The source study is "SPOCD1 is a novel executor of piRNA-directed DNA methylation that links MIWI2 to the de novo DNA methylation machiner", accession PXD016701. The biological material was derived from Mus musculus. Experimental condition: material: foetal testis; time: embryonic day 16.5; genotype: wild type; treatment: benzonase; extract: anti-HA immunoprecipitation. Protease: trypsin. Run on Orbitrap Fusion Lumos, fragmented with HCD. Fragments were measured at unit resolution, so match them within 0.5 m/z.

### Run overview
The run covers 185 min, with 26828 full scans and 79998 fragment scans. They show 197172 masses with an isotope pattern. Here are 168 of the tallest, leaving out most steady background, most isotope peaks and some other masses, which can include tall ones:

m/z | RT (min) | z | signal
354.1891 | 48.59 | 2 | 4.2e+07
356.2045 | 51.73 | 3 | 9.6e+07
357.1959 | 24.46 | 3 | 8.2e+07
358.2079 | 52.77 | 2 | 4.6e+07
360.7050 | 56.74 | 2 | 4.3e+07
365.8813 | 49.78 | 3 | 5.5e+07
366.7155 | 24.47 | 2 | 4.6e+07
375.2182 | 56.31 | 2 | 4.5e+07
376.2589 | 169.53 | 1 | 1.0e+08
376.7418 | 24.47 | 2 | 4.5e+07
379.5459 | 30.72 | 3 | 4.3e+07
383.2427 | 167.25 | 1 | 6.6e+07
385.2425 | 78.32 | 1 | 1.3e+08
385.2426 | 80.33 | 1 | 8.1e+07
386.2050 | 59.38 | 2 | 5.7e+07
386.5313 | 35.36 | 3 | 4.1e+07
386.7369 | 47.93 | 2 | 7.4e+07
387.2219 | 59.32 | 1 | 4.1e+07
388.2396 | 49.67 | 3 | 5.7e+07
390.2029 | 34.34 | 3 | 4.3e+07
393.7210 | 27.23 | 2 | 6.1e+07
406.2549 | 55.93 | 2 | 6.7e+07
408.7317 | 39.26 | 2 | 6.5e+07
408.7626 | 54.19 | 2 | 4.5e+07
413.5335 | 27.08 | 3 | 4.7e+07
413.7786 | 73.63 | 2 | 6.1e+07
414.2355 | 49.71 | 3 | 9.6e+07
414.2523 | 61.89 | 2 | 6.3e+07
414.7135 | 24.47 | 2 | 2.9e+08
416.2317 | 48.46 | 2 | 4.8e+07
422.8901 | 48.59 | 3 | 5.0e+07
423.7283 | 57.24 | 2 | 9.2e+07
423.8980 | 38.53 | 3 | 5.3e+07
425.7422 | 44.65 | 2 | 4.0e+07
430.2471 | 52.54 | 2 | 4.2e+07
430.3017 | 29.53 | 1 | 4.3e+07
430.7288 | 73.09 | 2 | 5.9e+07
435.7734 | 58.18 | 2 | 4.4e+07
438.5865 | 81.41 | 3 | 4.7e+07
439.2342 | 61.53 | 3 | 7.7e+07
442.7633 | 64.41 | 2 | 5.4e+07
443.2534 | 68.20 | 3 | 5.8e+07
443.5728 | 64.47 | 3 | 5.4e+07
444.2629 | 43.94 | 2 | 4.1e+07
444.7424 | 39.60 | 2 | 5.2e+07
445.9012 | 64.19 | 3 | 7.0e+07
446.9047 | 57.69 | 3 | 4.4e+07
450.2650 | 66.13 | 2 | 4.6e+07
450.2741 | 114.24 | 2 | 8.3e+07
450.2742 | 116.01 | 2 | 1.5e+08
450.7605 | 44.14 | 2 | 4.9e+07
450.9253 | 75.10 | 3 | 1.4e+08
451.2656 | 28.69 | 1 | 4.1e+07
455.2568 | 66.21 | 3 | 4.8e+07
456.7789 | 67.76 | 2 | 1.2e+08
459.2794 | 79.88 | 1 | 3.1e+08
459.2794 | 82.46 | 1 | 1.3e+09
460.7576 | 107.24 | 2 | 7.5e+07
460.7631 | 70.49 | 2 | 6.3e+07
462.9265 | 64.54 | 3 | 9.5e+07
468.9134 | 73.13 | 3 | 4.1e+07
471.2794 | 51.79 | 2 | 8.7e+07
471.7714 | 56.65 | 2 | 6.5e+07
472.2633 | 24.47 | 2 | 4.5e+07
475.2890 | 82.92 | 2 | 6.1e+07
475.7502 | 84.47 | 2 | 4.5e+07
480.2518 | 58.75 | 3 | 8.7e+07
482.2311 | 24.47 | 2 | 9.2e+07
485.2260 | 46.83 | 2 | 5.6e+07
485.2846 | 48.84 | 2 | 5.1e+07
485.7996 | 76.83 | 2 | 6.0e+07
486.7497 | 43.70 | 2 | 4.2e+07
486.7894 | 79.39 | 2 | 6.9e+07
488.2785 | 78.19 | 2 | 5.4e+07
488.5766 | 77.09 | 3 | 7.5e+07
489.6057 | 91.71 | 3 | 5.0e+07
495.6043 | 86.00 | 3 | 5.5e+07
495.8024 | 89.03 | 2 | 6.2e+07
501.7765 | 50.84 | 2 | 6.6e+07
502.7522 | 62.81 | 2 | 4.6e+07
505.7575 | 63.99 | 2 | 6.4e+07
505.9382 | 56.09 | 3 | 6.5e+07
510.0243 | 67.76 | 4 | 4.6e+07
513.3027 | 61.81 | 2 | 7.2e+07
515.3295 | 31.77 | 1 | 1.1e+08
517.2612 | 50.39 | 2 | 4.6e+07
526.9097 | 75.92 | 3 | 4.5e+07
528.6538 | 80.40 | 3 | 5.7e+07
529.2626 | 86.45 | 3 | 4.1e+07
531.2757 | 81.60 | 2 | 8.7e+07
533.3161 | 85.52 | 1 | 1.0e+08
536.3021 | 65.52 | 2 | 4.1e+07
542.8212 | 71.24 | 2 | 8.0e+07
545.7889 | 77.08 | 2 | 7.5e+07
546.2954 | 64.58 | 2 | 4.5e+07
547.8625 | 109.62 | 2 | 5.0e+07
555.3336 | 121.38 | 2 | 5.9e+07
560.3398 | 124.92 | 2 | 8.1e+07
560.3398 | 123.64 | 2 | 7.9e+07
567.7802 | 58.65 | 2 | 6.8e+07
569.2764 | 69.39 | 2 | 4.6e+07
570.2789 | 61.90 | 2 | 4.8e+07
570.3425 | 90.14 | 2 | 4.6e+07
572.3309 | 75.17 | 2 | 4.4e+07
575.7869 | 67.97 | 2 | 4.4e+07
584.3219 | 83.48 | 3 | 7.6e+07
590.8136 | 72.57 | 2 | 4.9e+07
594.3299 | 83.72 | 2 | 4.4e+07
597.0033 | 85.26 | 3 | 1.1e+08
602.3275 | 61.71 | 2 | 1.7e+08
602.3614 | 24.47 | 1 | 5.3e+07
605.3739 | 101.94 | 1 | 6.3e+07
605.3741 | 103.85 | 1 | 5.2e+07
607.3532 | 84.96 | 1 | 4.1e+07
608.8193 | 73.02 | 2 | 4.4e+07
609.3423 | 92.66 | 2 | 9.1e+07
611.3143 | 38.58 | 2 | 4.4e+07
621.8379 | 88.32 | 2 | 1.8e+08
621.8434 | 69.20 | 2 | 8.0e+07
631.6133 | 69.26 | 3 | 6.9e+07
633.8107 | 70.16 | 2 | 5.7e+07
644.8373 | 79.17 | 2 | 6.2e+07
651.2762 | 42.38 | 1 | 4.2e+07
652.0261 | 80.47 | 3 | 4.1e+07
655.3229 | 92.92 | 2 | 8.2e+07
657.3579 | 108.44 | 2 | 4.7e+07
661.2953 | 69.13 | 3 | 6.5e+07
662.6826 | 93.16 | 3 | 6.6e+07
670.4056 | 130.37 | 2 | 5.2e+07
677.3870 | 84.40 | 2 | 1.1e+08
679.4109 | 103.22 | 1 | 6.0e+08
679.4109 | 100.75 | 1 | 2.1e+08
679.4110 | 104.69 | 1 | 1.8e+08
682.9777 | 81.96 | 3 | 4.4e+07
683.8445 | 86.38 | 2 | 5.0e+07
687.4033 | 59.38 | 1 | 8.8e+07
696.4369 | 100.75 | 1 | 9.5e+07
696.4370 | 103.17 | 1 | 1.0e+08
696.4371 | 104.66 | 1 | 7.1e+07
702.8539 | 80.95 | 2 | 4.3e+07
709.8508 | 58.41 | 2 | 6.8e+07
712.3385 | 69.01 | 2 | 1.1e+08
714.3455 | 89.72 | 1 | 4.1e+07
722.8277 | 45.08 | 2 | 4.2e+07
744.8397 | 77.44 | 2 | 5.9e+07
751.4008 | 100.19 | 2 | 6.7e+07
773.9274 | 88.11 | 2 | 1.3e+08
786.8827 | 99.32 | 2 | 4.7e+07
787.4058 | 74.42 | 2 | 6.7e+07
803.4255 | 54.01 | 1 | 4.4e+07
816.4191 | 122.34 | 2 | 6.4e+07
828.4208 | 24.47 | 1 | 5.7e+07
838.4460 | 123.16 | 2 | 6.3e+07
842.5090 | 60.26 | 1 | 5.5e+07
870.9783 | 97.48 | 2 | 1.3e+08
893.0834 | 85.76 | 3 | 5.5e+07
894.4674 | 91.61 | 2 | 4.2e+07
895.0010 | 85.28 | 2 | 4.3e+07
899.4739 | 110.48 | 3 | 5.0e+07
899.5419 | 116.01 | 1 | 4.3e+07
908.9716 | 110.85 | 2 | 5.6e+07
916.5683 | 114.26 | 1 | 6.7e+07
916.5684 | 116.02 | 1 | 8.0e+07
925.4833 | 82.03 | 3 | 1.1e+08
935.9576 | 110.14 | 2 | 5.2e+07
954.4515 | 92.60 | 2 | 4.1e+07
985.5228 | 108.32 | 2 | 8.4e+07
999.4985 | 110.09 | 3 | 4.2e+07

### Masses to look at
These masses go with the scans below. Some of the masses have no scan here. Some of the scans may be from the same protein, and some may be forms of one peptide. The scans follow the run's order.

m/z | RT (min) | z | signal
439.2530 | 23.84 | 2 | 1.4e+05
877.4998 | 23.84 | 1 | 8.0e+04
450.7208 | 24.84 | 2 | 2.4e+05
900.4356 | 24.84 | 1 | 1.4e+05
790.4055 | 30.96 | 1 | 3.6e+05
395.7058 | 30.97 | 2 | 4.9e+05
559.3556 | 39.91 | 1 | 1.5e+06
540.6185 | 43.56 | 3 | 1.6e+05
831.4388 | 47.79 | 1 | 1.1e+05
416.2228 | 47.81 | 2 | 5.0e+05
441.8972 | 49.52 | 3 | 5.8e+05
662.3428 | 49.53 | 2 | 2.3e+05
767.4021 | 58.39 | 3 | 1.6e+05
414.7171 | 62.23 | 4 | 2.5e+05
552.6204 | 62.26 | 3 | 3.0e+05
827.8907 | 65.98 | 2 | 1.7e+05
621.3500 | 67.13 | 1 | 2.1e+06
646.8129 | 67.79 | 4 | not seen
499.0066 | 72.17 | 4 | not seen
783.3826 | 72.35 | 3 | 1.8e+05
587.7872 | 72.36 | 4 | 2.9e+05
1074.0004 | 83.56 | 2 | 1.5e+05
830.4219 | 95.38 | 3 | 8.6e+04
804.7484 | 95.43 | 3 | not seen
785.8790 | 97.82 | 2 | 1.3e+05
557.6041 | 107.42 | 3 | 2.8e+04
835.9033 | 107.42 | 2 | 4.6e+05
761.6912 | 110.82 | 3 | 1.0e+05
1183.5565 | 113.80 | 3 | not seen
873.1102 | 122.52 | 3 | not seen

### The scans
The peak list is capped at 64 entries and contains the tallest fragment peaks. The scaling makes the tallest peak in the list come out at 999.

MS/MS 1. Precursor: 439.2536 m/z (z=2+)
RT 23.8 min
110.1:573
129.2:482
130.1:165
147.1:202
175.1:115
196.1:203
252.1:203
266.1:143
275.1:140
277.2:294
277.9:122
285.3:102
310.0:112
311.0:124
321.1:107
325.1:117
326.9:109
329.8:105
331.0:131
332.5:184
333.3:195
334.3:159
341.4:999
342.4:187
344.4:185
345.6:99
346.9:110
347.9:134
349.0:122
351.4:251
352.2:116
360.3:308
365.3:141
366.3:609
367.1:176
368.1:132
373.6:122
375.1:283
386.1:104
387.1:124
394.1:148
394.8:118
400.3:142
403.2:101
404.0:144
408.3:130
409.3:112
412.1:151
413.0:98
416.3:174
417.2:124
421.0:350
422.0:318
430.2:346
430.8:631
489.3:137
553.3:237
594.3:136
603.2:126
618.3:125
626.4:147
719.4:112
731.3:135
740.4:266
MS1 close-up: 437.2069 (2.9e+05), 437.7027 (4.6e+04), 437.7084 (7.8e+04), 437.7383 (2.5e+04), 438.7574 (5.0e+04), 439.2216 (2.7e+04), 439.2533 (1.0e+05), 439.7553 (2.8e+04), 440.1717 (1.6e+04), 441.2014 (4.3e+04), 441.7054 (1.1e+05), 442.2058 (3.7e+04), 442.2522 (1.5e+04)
Call: HNLTHKK
Certainty: 95%
Ions assigned:
y1-H2O	129.2
y1	147.1
b2	252.1
y2	275.1
b3	365.3
b6++	366.3
y3	412.1
parent-H2O++	430.2
b5	603.2
y5	626.4
b6	731.3
y6	740.4

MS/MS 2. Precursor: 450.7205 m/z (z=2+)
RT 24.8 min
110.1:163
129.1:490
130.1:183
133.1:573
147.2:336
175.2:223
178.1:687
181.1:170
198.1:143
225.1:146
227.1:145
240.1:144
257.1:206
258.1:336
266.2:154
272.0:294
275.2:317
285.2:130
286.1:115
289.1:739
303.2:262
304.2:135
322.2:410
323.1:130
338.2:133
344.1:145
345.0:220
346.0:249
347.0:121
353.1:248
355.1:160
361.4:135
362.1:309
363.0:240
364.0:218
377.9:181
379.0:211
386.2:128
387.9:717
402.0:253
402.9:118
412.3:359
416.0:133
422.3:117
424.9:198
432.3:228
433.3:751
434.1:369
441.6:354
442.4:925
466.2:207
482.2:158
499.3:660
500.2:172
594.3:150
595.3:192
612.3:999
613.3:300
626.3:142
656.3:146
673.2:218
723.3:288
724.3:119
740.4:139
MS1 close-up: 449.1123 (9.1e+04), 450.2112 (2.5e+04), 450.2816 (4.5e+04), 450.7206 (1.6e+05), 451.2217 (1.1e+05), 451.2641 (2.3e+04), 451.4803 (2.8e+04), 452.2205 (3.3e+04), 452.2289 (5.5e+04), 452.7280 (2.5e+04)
Call: C[Carbamidomethyl]QLSHQK
Certainty: 99%
Ions assigned:
immonium H	110.1
y1-H2O	129.1
a1	133.1
y1	147.2
b2-NH3	272.0
y2	275.2
b2	289.1
y3	412.3
parent-H2O++	441.6
y4-NH3	482.2
y4	499.3
y4 iso1	500.2
y5	612.3
y5 iso1	613.3
b5	626.3
y6	740.4

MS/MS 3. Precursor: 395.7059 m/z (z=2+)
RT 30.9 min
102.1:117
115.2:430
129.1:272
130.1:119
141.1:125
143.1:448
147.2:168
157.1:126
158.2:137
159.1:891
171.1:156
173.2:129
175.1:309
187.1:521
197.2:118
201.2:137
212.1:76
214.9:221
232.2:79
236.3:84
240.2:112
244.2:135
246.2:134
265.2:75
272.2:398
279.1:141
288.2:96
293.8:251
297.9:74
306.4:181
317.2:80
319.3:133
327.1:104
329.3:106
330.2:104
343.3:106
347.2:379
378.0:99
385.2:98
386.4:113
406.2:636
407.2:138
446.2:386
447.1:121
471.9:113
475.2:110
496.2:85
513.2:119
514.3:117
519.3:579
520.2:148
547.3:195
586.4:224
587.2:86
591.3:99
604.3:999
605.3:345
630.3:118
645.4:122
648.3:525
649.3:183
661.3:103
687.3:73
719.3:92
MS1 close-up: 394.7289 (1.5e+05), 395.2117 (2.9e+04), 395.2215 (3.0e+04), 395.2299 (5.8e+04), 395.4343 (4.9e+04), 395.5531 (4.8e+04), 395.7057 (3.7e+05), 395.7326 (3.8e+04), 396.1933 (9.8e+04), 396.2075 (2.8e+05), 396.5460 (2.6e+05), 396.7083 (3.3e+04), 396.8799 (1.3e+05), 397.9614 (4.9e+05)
Call: AAELSSGR
Certainty: 99%
Ions assigned:
a2	115.2
b2	143.1
y1-H2O	157.1
y1	175.1
y2	232.2
a3	244.2
b3	272.2
y3	319.3
b4	385.2
y4	406.2
y4 iso1	407.2
y5	519.3
y5 iso1	520.2
y6-H2O	630.3
y6	648.3
y6 iso1	649.3
y7	719.3

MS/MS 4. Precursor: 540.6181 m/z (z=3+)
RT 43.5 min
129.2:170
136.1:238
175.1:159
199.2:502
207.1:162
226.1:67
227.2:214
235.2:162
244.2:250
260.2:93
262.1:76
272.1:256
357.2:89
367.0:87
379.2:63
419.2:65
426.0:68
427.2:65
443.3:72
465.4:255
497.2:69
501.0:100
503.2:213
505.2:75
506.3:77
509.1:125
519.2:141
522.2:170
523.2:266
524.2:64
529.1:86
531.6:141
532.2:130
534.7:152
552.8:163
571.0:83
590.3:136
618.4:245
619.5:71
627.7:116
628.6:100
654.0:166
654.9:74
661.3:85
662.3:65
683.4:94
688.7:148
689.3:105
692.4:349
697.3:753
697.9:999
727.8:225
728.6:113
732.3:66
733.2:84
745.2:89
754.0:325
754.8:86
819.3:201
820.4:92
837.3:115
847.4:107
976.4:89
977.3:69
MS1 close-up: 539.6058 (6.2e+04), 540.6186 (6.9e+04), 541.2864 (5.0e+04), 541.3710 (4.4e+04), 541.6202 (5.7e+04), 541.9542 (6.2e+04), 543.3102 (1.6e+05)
Call: LLSAMKEDAAASKER
Certainty: 99%
Ions assigned:
y1	175.1
a2	199.2
b2	227.2
y4++	260.2
y7++	367.0
y13+++	465.4
y14+++	503.2
y4	519.2
parent-H2O+++	534.7
y10++	552.8
y5	590.3
y11++	618.4
y12++	654.0
y6	661.3
y13++	697.3
y7	732.3
y14++	754.0
y8	847.4
y9	976.4
y9 iso1	977.3

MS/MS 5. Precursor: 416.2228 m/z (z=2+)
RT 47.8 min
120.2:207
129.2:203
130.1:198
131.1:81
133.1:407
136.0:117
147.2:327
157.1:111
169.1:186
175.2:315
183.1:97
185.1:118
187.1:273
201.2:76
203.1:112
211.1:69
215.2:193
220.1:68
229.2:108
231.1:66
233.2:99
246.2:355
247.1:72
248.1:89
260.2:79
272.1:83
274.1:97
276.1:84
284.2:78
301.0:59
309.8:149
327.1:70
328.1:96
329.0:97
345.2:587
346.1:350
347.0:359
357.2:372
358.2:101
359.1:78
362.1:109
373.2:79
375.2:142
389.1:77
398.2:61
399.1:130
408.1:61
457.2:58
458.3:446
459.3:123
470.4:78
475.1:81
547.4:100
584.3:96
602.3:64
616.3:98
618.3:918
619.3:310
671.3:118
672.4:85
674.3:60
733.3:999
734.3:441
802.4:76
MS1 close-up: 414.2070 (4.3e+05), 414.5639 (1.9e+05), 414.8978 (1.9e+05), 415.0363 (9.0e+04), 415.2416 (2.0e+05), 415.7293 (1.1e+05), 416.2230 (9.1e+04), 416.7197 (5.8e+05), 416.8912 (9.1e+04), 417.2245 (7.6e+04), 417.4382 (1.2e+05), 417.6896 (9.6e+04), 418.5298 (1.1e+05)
Call: C[Carbamidomethyl]SNLPLK
Certainty: 99%
Ions assigned:
y1-H2O	129.2
a1	133.1
y1	147.2
a2	220.1
b2	248.1
y2	260.2
b3-NH3	345.2
y3	357.2
y3 iso1	358.2
b3	362.1
b4-H2O	457.2
y4	470.4
b4	475.1
y5	584.3
y6	671.3

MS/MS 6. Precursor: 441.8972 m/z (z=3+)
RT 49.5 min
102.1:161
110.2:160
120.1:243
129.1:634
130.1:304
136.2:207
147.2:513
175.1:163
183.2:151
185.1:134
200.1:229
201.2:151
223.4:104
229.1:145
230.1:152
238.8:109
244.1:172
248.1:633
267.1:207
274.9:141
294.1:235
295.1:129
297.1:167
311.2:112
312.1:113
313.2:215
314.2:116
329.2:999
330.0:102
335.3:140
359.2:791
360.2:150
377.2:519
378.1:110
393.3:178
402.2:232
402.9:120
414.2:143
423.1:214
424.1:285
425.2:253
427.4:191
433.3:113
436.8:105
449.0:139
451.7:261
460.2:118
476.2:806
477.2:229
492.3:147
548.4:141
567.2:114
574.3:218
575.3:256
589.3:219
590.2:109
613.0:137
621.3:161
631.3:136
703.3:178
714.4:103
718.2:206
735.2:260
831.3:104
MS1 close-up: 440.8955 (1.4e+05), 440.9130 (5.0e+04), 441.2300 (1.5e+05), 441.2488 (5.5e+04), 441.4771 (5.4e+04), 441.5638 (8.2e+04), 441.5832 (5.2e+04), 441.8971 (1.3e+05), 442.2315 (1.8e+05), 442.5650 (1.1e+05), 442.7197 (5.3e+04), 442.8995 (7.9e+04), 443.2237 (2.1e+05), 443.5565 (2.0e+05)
Call: AKEYENLVETK
Certainty: 99%
Ions assigned:
y1-H2O	129.1
immonium Y	136.2
y1	147.2
b2	200.1
y2-H2O	230.1
y2	248.1
b5++ or b3-H2O	311.2
b3	329.2
b6-H2O++ or y3-H2O	359.2
y3	377.2
y3 iso1	378.1
y4	476.2
y4 iso1	477.2
b4	492.3
y5 or b10++	589.3
b5	621.3
b6	735.2

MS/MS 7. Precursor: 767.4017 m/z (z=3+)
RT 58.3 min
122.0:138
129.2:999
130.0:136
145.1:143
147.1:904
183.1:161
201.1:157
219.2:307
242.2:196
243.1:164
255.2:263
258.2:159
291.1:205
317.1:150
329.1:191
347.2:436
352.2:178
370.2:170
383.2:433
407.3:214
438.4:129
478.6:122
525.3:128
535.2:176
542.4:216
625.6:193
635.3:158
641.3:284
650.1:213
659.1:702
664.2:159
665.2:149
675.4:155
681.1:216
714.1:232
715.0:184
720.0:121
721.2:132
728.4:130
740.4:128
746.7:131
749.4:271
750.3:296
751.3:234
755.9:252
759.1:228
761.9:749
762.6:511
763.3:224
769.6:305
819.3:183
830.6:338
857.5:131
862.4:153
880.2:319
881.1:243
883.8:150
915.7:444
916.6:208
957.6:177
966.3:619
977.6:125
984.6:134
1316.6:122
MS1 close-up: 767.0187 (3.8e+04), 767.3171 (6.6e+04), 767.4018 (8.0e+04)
Call: KLQTAVSQQPNKDVVEQMEK
Certainty: 99%
Ions assigned:
y1-H2O	129.2
y1	147.1
b2	242.2
y2-H2O	258.2
b3-H2O	352.2
b3	370.2
y3 or y10+++	407.3
b5-NH3 or y13+++	525.3
y4	535.2
b5	542.4
b6	641.3
y11++	659.1
y5	664.2
b13++	720.0
b7	728.4
y6	763.3
b14++	769.6
b15++	819.3
y14++	830.6
y7	862.4
y15++	880.2
b16++	883.8
y16++	915.7
y17++	966.3
y8	977.6
b9	984.6
y11	1316.6

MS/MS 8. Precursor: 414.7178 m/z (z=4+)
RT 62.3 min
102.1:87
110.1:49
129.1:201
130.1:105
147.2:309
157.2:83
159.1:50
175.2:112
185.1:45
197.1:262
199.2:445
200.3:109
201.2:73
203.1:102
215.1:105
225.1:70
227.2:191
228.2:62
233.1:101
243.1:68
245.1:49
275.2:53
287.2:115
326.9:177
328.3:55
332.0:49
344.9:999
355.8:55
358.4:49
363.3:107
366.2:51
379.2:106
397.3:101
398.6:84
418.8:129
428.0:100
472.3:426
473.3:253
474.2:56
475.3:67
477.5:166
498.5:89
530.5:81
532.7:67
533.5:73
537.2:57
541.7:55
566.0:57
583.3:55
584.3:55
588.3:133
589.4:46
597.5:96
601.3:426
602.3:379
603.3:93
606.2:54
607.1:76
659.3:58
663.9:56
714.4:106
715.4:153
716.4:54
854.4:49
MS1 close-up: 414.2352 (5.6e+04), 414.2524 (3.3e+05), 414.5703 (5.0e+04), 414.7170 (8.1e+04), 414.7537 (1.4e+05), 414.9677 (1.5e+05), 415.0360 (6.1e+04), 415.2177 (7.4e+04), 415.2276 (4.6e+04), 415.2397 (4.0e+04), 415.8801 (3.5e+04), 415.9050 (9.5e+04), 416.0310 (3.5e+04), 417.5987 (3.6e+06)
Call: ELSDEEVEHLSLKK
Certainty: 99%
Ions assigned:
a1	102.1
immonium H	110.1
y1-H2O	129.1
y1	147.2
a2	215.1
b2-H2O	225.1
b2	243.1
y2	275.2
y6++	363.3
y7-H2O++	418.8
y7++	428.0
y12+++	472.3
y4	475.3
y8++	477.5
y9++	541.7
y5	588.3
y5 iso1	589.4
y10-H2O++	597.5
y11++	663.9
y7	854.4

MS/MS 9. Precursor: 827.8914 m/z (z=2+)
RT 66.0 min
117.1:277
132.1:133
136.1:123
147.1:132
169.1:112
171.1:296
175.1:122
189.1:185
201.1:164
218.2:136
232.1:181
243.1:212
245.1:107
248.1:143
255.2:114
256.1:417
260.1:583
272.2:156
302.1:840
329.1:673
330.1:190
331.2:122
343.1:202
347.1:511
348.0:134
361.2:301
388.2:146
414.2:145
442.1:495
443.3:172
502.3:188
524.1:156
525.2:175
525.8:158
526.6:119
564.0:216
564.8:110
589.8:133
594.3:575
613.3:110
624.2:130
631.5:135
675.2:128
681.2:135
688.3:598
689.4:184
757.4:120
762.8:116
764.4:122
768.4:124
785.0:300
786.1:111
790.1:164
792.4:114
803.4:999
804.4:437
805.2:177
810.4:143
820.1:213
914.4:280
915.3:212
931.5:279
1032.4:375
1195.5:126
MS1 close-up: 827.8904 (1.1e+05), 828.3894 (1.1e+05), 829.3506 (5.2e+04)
Call: VC[Carbamidomethyl]SIYTQN[Deamidated]GENGLAK
Certainty: 95%
Ions assigned:
immonium Y	136.1
y1	147.1
y2-NH3	201.1
y2	218.2
a2	232.1
b2	260.1
b3-H2O	329.1
y3	331.2
b3	347.1
y4	388.2
y5	502.3
y6-H2O	613.3
y7	688.3
y7 iso1	689.4
y8	803.4
y8 iso1	804.4
y9-NH3	914.4
y9	931.5
y10	1032.4
y11	1195.5

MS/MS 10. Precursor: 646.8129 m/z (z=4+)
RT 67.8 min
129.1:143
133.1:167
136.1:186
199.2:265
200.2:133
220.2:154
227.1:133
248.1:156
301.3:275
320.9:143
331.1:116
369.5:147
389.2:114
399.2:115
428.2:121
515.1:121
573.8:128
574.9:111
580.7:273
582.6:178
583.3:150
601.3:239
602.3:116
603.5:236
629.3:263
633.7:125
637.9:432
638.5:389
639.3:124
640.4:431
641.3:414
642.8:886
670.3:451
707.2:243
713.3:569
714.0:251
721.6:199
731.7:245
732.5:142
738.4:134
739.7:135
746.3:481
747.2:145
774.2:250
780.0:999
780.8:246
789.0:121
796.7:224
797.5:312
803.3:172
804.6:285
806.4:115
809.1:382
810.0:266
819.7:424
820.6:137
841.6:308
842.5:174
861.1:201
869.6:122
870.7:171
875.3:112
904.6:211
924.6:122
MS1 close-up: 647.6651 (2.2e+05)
Call: C[Carbamidomethyl]STVESLSKDSLLHSSDHPLSER
Certainty: 99%
Ions assigned:
a1	133.1
b2	248.1
y5++	301.3
b3-H2O	331.1
y5	601.3
y5 iso1	602.3
y18+++	670.3
y19+++	713.3
y6	738.4
y13++	739.7
y20+++	746.3
y14++	796.7
y22+++	809.1
y15++	861.1
y16++	904.6

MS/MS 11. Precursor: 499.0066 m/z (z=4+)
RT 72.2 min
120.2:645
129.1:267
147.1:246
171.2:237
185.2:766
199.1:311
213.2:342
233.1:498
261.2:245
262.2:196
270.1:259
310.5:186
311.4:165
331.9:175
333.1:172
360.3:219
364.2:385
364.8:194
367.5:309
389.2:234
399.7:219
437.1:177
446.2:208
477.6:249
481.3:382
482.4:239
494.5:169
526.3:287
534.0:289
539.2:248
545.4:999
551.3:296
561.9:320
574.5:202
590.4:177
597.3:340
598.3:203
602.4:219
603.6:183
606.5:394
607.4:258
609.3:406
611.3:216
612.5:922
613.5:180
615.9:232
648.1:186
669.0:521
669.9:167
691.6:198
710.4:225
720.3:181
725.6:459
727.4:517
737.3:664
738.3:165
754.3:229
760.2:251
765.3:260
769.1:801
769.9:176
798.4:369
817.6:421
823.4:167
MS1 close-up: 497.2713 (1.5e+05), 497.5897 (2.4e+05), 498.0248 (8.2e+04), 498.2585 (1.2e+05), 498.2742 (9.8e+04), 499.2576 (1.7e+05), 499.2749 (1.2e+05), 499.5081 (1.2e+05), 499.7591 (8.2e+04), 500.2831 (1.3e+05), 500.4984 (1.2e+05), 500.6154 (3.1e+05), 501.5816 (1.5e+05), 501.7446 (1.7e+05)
Call: VLFPSLITAC[Carbamidomethyl]HNNHQNK
Certainty: 99%
Ions assigned:
immonium F	120.2
y1-H2O	129.1
y1	147.1
a2	185.2
b2	213.2
y2	261.2
b3	360.3
y3	389.2
y7++ or y11+++	446.2
y4 or y8++	526.3
y14+++	545.4
y9++	561.9
y10++	612.5
y11++	669.0
y12++	725.6
y6	754.3
y13++	769.1
y14++	817.6

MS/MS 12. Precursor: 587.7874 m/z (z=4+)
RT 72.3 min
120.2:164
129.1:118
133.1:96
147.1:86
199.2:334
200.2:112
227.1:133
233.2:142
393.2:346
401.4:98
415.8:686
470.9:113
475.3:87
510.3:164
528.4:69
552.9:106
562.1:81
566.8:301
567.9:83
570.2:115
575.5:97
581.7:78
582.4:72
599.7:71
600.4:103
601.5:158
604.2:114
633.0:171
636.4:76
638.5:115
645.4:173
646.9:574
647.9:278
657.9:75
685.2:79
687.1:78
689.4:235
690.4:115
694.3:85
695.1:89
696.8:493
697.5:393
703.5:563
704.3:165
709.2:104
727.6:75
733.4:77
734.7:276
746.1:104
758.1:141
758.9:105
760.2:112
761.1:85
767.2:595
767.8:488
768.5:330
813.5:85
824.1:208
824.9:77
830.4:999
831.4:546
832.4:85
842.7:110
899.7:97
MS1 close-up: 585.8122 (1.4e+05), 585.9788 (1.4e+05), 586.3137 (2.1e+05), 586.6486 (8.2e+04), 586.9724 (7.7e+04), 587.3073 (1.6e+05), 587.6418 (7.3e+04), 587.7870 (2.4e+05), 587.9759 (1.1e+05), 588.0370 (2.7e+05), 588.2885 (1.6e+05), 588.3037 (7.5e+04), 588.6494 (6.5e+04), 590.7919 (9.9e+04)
Call: SKDDSDKENIC[Carbamidomethyl]LLPEESIQK
Certainty: 99%
Ions assigned:
y1-H2O	129.1
y1	147.1
b2-NH3	199.2
y7++	415.8
y4	475.3
b9++	510.3
b10++	566.8
b15+++	582.4
y10-H2O++	599.7
y5	604.2
b11++	646.9
b12-H2O++	694.3
b12++	703.5
y6	733.4
b13++	760.2
y7-NH3	813.5
y7	830.4
y7 iso1	831.4

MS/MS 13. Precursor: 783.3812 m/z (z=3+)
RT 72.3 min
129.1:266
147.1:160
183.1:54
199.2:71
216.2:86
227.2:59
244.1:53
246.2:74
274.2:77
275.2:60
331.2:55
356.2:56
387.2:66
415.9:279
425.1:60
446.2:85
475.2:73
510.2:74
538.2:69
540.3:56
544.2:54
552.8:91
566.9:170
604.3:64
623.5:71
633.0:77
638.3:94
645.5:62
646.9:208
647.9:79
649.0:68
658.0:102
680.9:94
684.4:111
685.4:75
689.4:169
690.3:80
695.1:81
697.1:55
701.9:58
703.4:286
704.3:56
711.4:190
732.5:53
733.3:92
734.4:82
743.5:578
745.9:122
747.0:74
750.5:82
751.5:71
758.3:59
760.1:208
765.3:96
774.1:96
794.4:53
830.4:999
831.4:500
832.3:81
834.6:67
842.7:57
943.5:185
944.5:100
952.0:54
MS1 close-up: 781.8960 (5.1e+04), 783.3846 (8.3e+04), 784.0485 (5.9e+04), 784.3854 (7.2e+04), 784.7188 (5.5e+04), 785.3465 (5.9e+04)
The same neutral mass as scan 12, at another charge and at about the same time. Recurring here: that scan's b12++, b13++, y1, y4, y5, y6, y7 and y7++.
Call: SKDDSDKENIC[Carbamidomethyl]LLPEESIQK
Certainty: 99%
Ions assigned:
y1-H2O	129.1
y1	147.1
b2-NH3	199.2
b2	216.2
b3	331.2
y7++	415.9
b4	446.2
y4	475.2
b9++	510.2
b10++	566.9
y5	604.3
b11++	646.9
b12++	703.4
y6	733.3
b7-H2O	758.3
b13++	760.1
y7	830.4
y7 iso1	831.4
y8	943.5
y8 iso1	944.5
y16++	952.0

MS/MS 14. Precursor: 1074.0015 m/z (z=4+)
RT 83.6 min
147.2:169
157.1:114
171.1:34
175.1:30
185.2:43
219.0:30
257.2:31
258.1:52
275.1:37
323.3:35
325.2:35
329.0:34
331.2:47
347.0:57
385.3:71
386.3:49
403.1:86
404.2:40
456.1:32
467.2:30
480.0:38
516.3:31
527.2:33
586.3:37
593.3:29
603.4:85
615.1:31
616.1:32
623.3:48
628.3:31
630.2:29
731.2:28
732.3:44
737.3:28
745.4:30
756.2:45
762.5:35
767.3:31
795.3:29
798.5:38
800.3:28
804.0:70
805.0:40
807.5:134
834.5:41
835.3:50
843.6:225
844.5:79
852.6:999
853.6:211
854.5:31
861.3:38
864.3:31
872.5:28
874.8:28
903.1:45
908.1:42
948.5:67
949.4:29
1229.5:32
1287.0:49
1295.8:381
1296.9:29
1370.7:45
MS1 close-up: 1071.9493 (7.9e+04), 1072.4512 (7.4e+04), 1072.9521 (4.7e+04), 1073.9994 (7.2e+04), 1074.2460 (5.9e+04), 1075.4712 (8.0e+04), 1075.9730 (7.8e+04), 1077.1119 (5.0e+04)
Call: AIEGSSSSSTGKAPYTLDTLHEDLQPPGTNC[Carbamidomethyl]ESEESIQQK as its M+1 isotope
Certainty: 90%
Ions assigned:
y1	147.2
a2	157.1
b2	185.2
y2-H2O	257.2
y2	275.1
y3-H2O	385.3
y3	403.1
y4	516.3
y5-NH3	586.3
y5	603.4
y6	732.3
y14++	804.0
y15-H2O++	843.6
y15++	852.6
y8	948.5
y8 iso1	949.4

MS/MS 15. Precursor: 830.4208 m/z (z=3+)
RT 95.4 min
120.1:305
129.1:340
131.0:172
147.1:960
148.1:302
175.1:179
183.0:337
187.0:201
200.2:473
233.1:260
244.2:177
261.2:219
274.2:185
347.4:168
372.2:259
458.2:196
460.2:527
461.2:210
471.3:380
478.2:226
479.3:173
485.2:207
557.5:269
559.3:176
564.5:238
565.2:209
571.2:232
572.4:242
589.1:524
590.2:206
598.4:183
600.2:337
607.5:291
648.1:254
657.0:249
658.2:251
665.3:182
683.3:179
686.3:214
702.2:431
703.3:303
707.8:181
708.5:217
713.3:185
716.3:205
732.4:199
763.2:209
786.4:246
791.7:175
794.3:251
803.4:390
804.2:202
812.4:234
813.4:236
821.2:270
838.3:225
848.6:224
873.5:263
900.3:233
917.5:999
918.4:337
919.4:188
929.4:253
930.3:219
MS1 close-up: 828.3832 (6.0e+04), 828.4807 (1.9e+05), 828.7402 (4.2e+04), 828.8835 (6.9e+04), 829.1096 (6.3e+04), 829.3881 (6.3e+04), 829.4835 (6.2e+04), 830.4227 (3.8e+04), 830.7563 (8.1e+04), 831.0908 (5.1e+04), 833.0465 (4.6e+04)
Call: AQEEEAKVNEIAFINTLEAQNK
Certainty: 99%
Ions assigned:
immonium F	120.1
y1-H2O	129.1
y2++	131.0
y1	147.1
b2-NH3	183.0
b2	200.2
y2	261.2
b4	458.2
y4	460.2
y4 iso1	461.2
y5-H2O	571.2
y5	589.1
y5 iso1	590.2
b12++	657.0
b6	658.2
y6	702.2
y7	803.4
y7 iso1	804.2
y8	917.5
y8 iso1	918.4

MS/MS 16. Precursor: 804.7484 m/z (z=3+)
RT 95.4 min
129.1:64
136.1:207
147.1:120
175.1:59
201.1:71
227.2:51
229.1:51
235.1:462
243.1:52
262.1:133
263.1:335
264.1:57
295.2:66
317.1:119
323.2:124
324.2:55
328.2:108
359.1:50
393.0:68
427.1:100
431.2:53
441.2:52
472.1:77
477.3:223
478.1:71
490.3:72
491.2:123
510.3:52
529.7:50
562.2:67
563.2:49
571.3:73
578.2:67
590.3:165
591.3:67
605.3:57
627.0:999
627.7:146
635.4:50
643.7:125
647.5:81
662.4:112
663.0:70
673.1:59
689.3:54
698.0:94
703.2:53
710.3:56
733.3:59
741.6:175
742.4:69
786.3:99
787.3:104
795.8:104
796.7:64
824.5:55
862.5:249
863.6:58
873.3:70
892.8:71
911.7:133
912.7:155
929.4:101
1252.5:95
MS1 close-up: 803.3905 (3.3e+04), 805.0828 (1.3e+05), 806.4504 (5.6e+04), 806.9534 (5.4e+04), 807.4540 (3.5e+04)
Call: YVVDIVIESAAPPEPVKDGEER
Certainty: 99%
Ions assigned:
immonium Y	136.1
y1	175.1
a2	235.1
b2	263.1
y4-H2O	472.1
b4	477.3
b4 iso1	478.1
y4	490.3
y10++	578.2
b5	590.3
b5 iso1	591.3
y5	605.3
y11++	627.0
y12++	662.4
b6	689.3
y13++	698.0
y6	733.3
y14++	741.6
y16++	862.5
y8	929.4
y11	1252.5

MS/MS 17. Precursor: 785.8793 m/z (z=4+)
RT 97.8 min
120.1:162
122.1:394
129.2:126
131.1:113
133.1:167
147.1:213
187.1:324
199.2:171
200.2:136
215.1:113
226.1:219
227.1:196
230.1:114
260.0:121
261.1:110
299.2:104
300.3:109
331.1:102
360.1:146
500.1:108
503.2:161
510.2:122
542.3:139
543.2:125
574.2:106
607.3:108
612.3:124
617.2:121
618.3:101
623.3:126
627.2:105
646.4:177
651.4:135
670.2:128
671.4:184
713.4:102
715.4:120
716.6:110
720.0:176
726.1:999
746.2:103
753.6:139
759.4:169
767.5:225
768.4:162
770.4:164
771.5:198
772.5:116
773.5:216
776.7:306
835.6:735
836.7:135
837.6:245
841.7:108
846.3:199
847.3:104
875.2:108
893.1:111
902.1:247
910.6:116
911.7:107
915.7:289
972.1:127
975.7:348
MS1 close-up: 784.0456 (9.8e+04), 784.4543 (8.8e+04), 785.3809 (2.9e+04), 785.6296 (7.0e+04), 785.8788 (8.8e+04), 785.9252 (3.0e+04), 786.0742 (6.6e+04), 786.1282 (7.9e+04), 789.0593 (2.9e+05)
Call: GTC[Carbamidomethyl]AQVC[Carbamidomethyl]STPQFEELESVLKEKDNEIK as its M+1 isotope
Certainty: 99%
Ions assigned:
immonium F	120.1
y1	147.1
y2	260.0
b5-H2O	500.1
y4	503.2
b6	617.2
y18+++	726.1
y6	746.2
y14++	837.6
y15++	902.1
y16++	975.7

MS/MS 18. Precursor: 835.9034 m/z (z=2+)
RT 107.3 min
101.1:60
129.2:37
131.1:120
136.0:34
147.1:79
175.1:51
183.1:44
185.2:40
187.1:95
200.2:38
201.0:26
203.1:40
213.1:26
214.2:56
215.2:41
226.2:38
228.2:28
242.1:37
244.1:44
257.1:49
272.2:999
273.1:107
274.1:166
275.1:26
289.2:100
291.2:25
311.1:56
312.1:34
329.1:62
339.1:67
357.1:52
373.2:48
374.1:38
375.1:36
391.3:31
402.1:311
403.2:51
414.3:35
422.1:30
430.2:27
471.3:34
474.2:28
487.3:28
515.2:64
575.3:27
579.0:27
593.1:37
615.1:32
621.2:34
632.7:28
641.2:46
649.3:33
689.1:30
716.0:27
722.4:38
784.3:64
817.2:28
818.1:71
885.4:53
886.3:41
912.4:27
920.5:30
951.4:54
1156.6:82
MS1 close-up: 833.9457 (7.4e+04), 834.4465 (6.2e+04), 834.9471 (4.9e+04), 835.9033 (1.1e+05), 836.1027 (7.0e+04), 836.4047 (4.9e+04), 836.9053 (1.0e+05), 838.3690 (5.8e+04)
Call: LC[Carbamidomethyl]QLPFQYFSDPR
Certainty: 99%
Ions assigned:
immonium Y	136.0
y1	175.1
y2	272.2
b2	274.1
b3	402.1
b3 iso1	403.2
y4	474.2
a4	487.3
b4	515.2
y5	621.2
y6	784.3
y7	912.4
y9	1156.6

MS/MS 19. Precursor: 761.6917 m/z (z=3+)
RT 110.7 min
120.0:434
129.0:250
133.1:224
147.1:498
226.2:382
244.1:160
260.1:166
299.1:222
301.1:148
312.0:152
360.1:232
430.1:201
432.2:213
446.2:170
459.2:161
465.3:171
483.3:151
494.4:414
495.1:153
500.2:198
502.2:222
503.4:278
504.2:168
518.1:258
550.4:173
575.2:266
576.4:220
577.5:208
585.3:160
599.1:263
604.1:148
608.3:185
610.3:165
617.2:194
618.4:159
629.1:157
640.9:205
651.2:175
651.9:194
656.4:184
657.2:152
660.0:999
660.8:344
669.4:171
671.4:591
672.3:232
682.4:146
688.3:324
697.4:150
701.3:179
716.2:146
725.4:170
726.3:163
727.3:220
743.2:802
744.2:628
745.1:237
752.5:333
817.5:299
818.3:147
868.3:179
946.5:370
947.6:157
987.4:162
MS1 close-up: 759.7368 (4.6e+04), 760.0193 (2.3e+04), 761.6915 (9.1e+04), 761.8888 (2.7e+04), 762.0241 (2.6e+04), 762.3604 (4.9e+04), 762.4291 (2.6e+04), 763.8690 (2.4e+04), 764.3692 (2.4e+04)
Call: GTC[Carbamidomethyl]AQVC[Carbamidomethyl]STPQFEELESVLK
Certainty: 99%
Ions assigned:
immonium F	120.0
y1-H2O	129.0
y1	147.1
y2	260.1
b3-H2O	301.1
y4	446.2
b5-H2O	500.2
b5	518.1
y5	575.2
b6-H2O	599.1
b6	617.2
y11++	660.0
b12++	669.4
y6-NH3	671.4
y6-NH3 iso1	672.3
y6	688.3
y7	817.5
y7 iso1	818.3
y8	946.5

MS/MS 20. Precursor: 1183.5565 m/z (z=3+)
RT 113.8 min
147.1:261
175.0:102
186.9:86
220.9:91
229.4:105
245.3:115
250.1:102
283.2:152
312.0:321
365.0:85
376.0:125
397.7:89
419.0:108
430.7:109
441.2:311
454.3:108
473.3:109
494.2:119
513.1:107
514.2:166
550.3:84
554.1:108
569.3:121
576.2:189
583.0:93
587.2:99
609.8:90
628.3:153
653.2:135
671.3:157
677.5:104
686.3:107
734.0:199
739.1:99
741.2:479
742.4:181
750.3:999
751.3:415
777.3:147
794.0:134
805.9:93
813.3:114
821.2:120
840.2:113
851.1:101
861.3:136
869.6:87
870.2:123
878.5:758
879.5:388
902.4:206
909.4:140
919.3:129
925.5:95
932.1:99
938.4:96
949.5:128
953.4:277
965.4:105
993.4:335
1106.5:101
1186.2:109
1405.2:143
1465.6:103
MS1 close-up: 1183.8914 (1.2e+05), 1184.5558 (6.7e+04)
Call: LPGQTEDPAELM[Oxidation]LDNYDTM[Oxidation]YLLDQPVIEHR
Certainty: 90%
Ions assigned:
y1	175.0
b3-H2O	250.1
y2	312.0
y3	441.2
y4	554.1
y5	653.2
b7	741.2
b7 iso1	742.4
y6	750.3
y6 iso1	751.3
b15++ or b8-NH3	821.2
y7-NH3	861.3
y7	878.5
y7 iso1	879.5
b16++	902.4
b9	909.4
y8	993.4
y9	1106.5

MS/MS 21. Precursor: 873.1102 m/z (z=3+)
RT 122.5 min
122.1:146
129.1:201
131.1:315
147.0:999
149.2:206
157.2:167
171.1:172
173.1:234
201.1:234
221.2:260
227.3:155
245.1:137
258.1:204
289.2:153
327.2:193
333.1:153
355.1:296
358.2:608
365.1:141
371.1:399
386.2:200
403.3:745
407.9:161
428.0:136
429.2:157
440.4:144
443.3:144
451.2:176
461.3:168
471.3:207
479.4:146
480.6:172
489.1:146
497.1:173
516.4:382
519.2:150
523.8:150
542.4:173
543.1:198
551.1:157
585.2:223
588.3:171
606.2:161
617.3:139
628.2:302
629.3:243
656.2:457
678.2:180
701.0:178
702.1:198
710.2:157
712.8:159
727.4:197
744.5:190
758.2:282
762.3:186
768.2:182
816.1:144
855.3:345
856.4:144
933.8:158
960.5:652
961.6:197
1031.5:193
Call: SLNFGSLPGAVTAPC[Carbamidomethyl]LAPTGVSWADK as its M+1 isotope
Certainty: 90%
Ions assigned:
y1-H2O	129.1
y1	147.0
a2	173.1
b2	201.1
y2-NH3	245.1
y3	333.1
y10++	516.4
y4 or b5	519.2
b6-H2O or y5-H2O	588.3
y5 or b6	606.2
y7	762.3
y9	960.5
y9 iso1	961.6
y10	1031.5

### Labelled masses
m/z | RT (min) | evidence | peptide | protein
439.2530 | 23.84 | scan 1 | HNLTHKK | Las1l
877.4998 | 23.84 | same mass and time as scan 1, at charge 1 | HNLTHKK | Las1l
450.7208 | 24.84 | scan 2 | C[Carbamidomethyl]QLSHQK | Ktn1
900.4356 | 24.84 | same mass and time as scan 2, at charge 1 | C[Carbamidomethyl]QLSHQK | Ktn1
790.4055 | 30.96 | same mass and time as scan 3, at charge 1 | AAELSSGR | Scaper
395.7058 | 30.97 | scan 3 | AAELSSGR | Scaper
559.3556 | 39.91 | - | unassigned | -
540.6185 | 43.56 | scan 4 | LLSAMKEDAAASKER | Ktn1
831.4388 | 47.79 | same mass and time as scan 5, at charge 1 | C[Carbamidomethyl]SNLPLK | Las1l
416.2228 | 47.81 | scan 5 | C[Carbamidomethyl]SNLPLK | Las1l
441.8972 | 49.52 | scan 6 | AKEYENLVETK | Scaper
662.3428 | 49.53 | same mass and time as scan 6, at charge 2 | AKEYENLVETK | Scaper
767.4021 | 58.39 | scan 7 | KLQTAVSQQPNKDVVEQMEK | Ktn1
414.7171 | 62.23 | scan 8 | ELSDEEVEHLSLKK | Scaper
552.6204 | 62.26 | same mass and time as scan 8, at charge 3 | ELSDEEVEHLSLKK | Scaper
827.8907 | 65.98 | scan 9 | VC[Carbamidomethyl]SIYTQN[Deamidated]GENGLAK | Las1l
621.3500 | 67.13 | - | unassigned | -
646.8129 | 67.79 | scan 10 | C[Carbamidomethyl]STVESLSKDSLLHSSDHPLSER | Scaper
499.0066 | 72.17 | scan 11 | VLFPSLITAC[Carbamidomethyl]HNNHQNK | Scaper
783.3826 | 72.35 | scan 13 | SKDDSDKENIC[Carbamidomethyl]LLPEESIQK | Scaper
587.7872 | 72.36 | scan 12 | SKDDSDKENIC[Carbamidomethyl]LLPEESIQK | Scaper
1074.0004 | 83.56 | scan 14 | AIEGSSSSSTGKAPYTLDTLHEDLQPPGTNC[Carbamidomethyl]ESEESIQQK as its M+1 isotope | Las1l
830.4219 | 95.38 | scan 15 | AQEEEAKVNEIAFINTLEAQNK | Scaper
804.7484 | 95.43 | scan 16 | YVVDIVIESAAPPEPVKDGEER | Scaper
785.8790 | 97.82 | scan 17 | GTC[Carbamidomethyl]AQVC[Carbamidomethyl]STPQFEELESVLKEKDNEIK as its M+1 isotope | Ktn1
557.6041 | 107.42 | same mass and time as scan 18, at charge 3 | LC[Carbamidomethyl]QLPFQYFSDPR | Scaper
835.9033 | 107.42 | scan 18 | LC[Carbamidomethyl]QLPFQYFSDPR | Scaper
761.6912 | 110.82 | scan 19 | GTC[Carbamidomethyl]AQVC[Carbamidomethyl]STPQFEELESVLK | Ktn1
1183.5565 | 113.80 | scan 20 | LPGQTEDPAELM[Oxidation]LDNYDTM[Oxidation]YLLDQPVIEHR | Las1l
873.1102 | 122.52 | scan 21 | SLNFGSLPGAVTAPC[Carbamidomethyl]LAPTGVSWADK as its M+1 isotope | Scaper

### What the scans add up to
- Scans 1, 5, 9, 14 and 20: 5 peptides of Ribosomal biogenesis protein LAS1L (Las1l, A2BE28). These scans cover residues 118-124, 141-147, 487-541 and 696-725 of its 776 residues.
- Scans 2, 4, 7, 17 and 19: 5 peptides of Kinectin (Ktn1, Q61595). These scans cover residues 343-357, 719-738, 897-923 and 955-961 of its 1327 residues.
- Scans 3, 6, 8, 10, 11, 12, 13, 15, 16, 18 and 21: 10 peptides of S phase cyclin A-associated protein in the ER (Scaper, F8VQ70). These scans cover residues 199-224, 292-311, 318-340, 615-636, 767-774, 829-864, 882-892, 1298-1310 and 1314-1330 of its 1398 residues.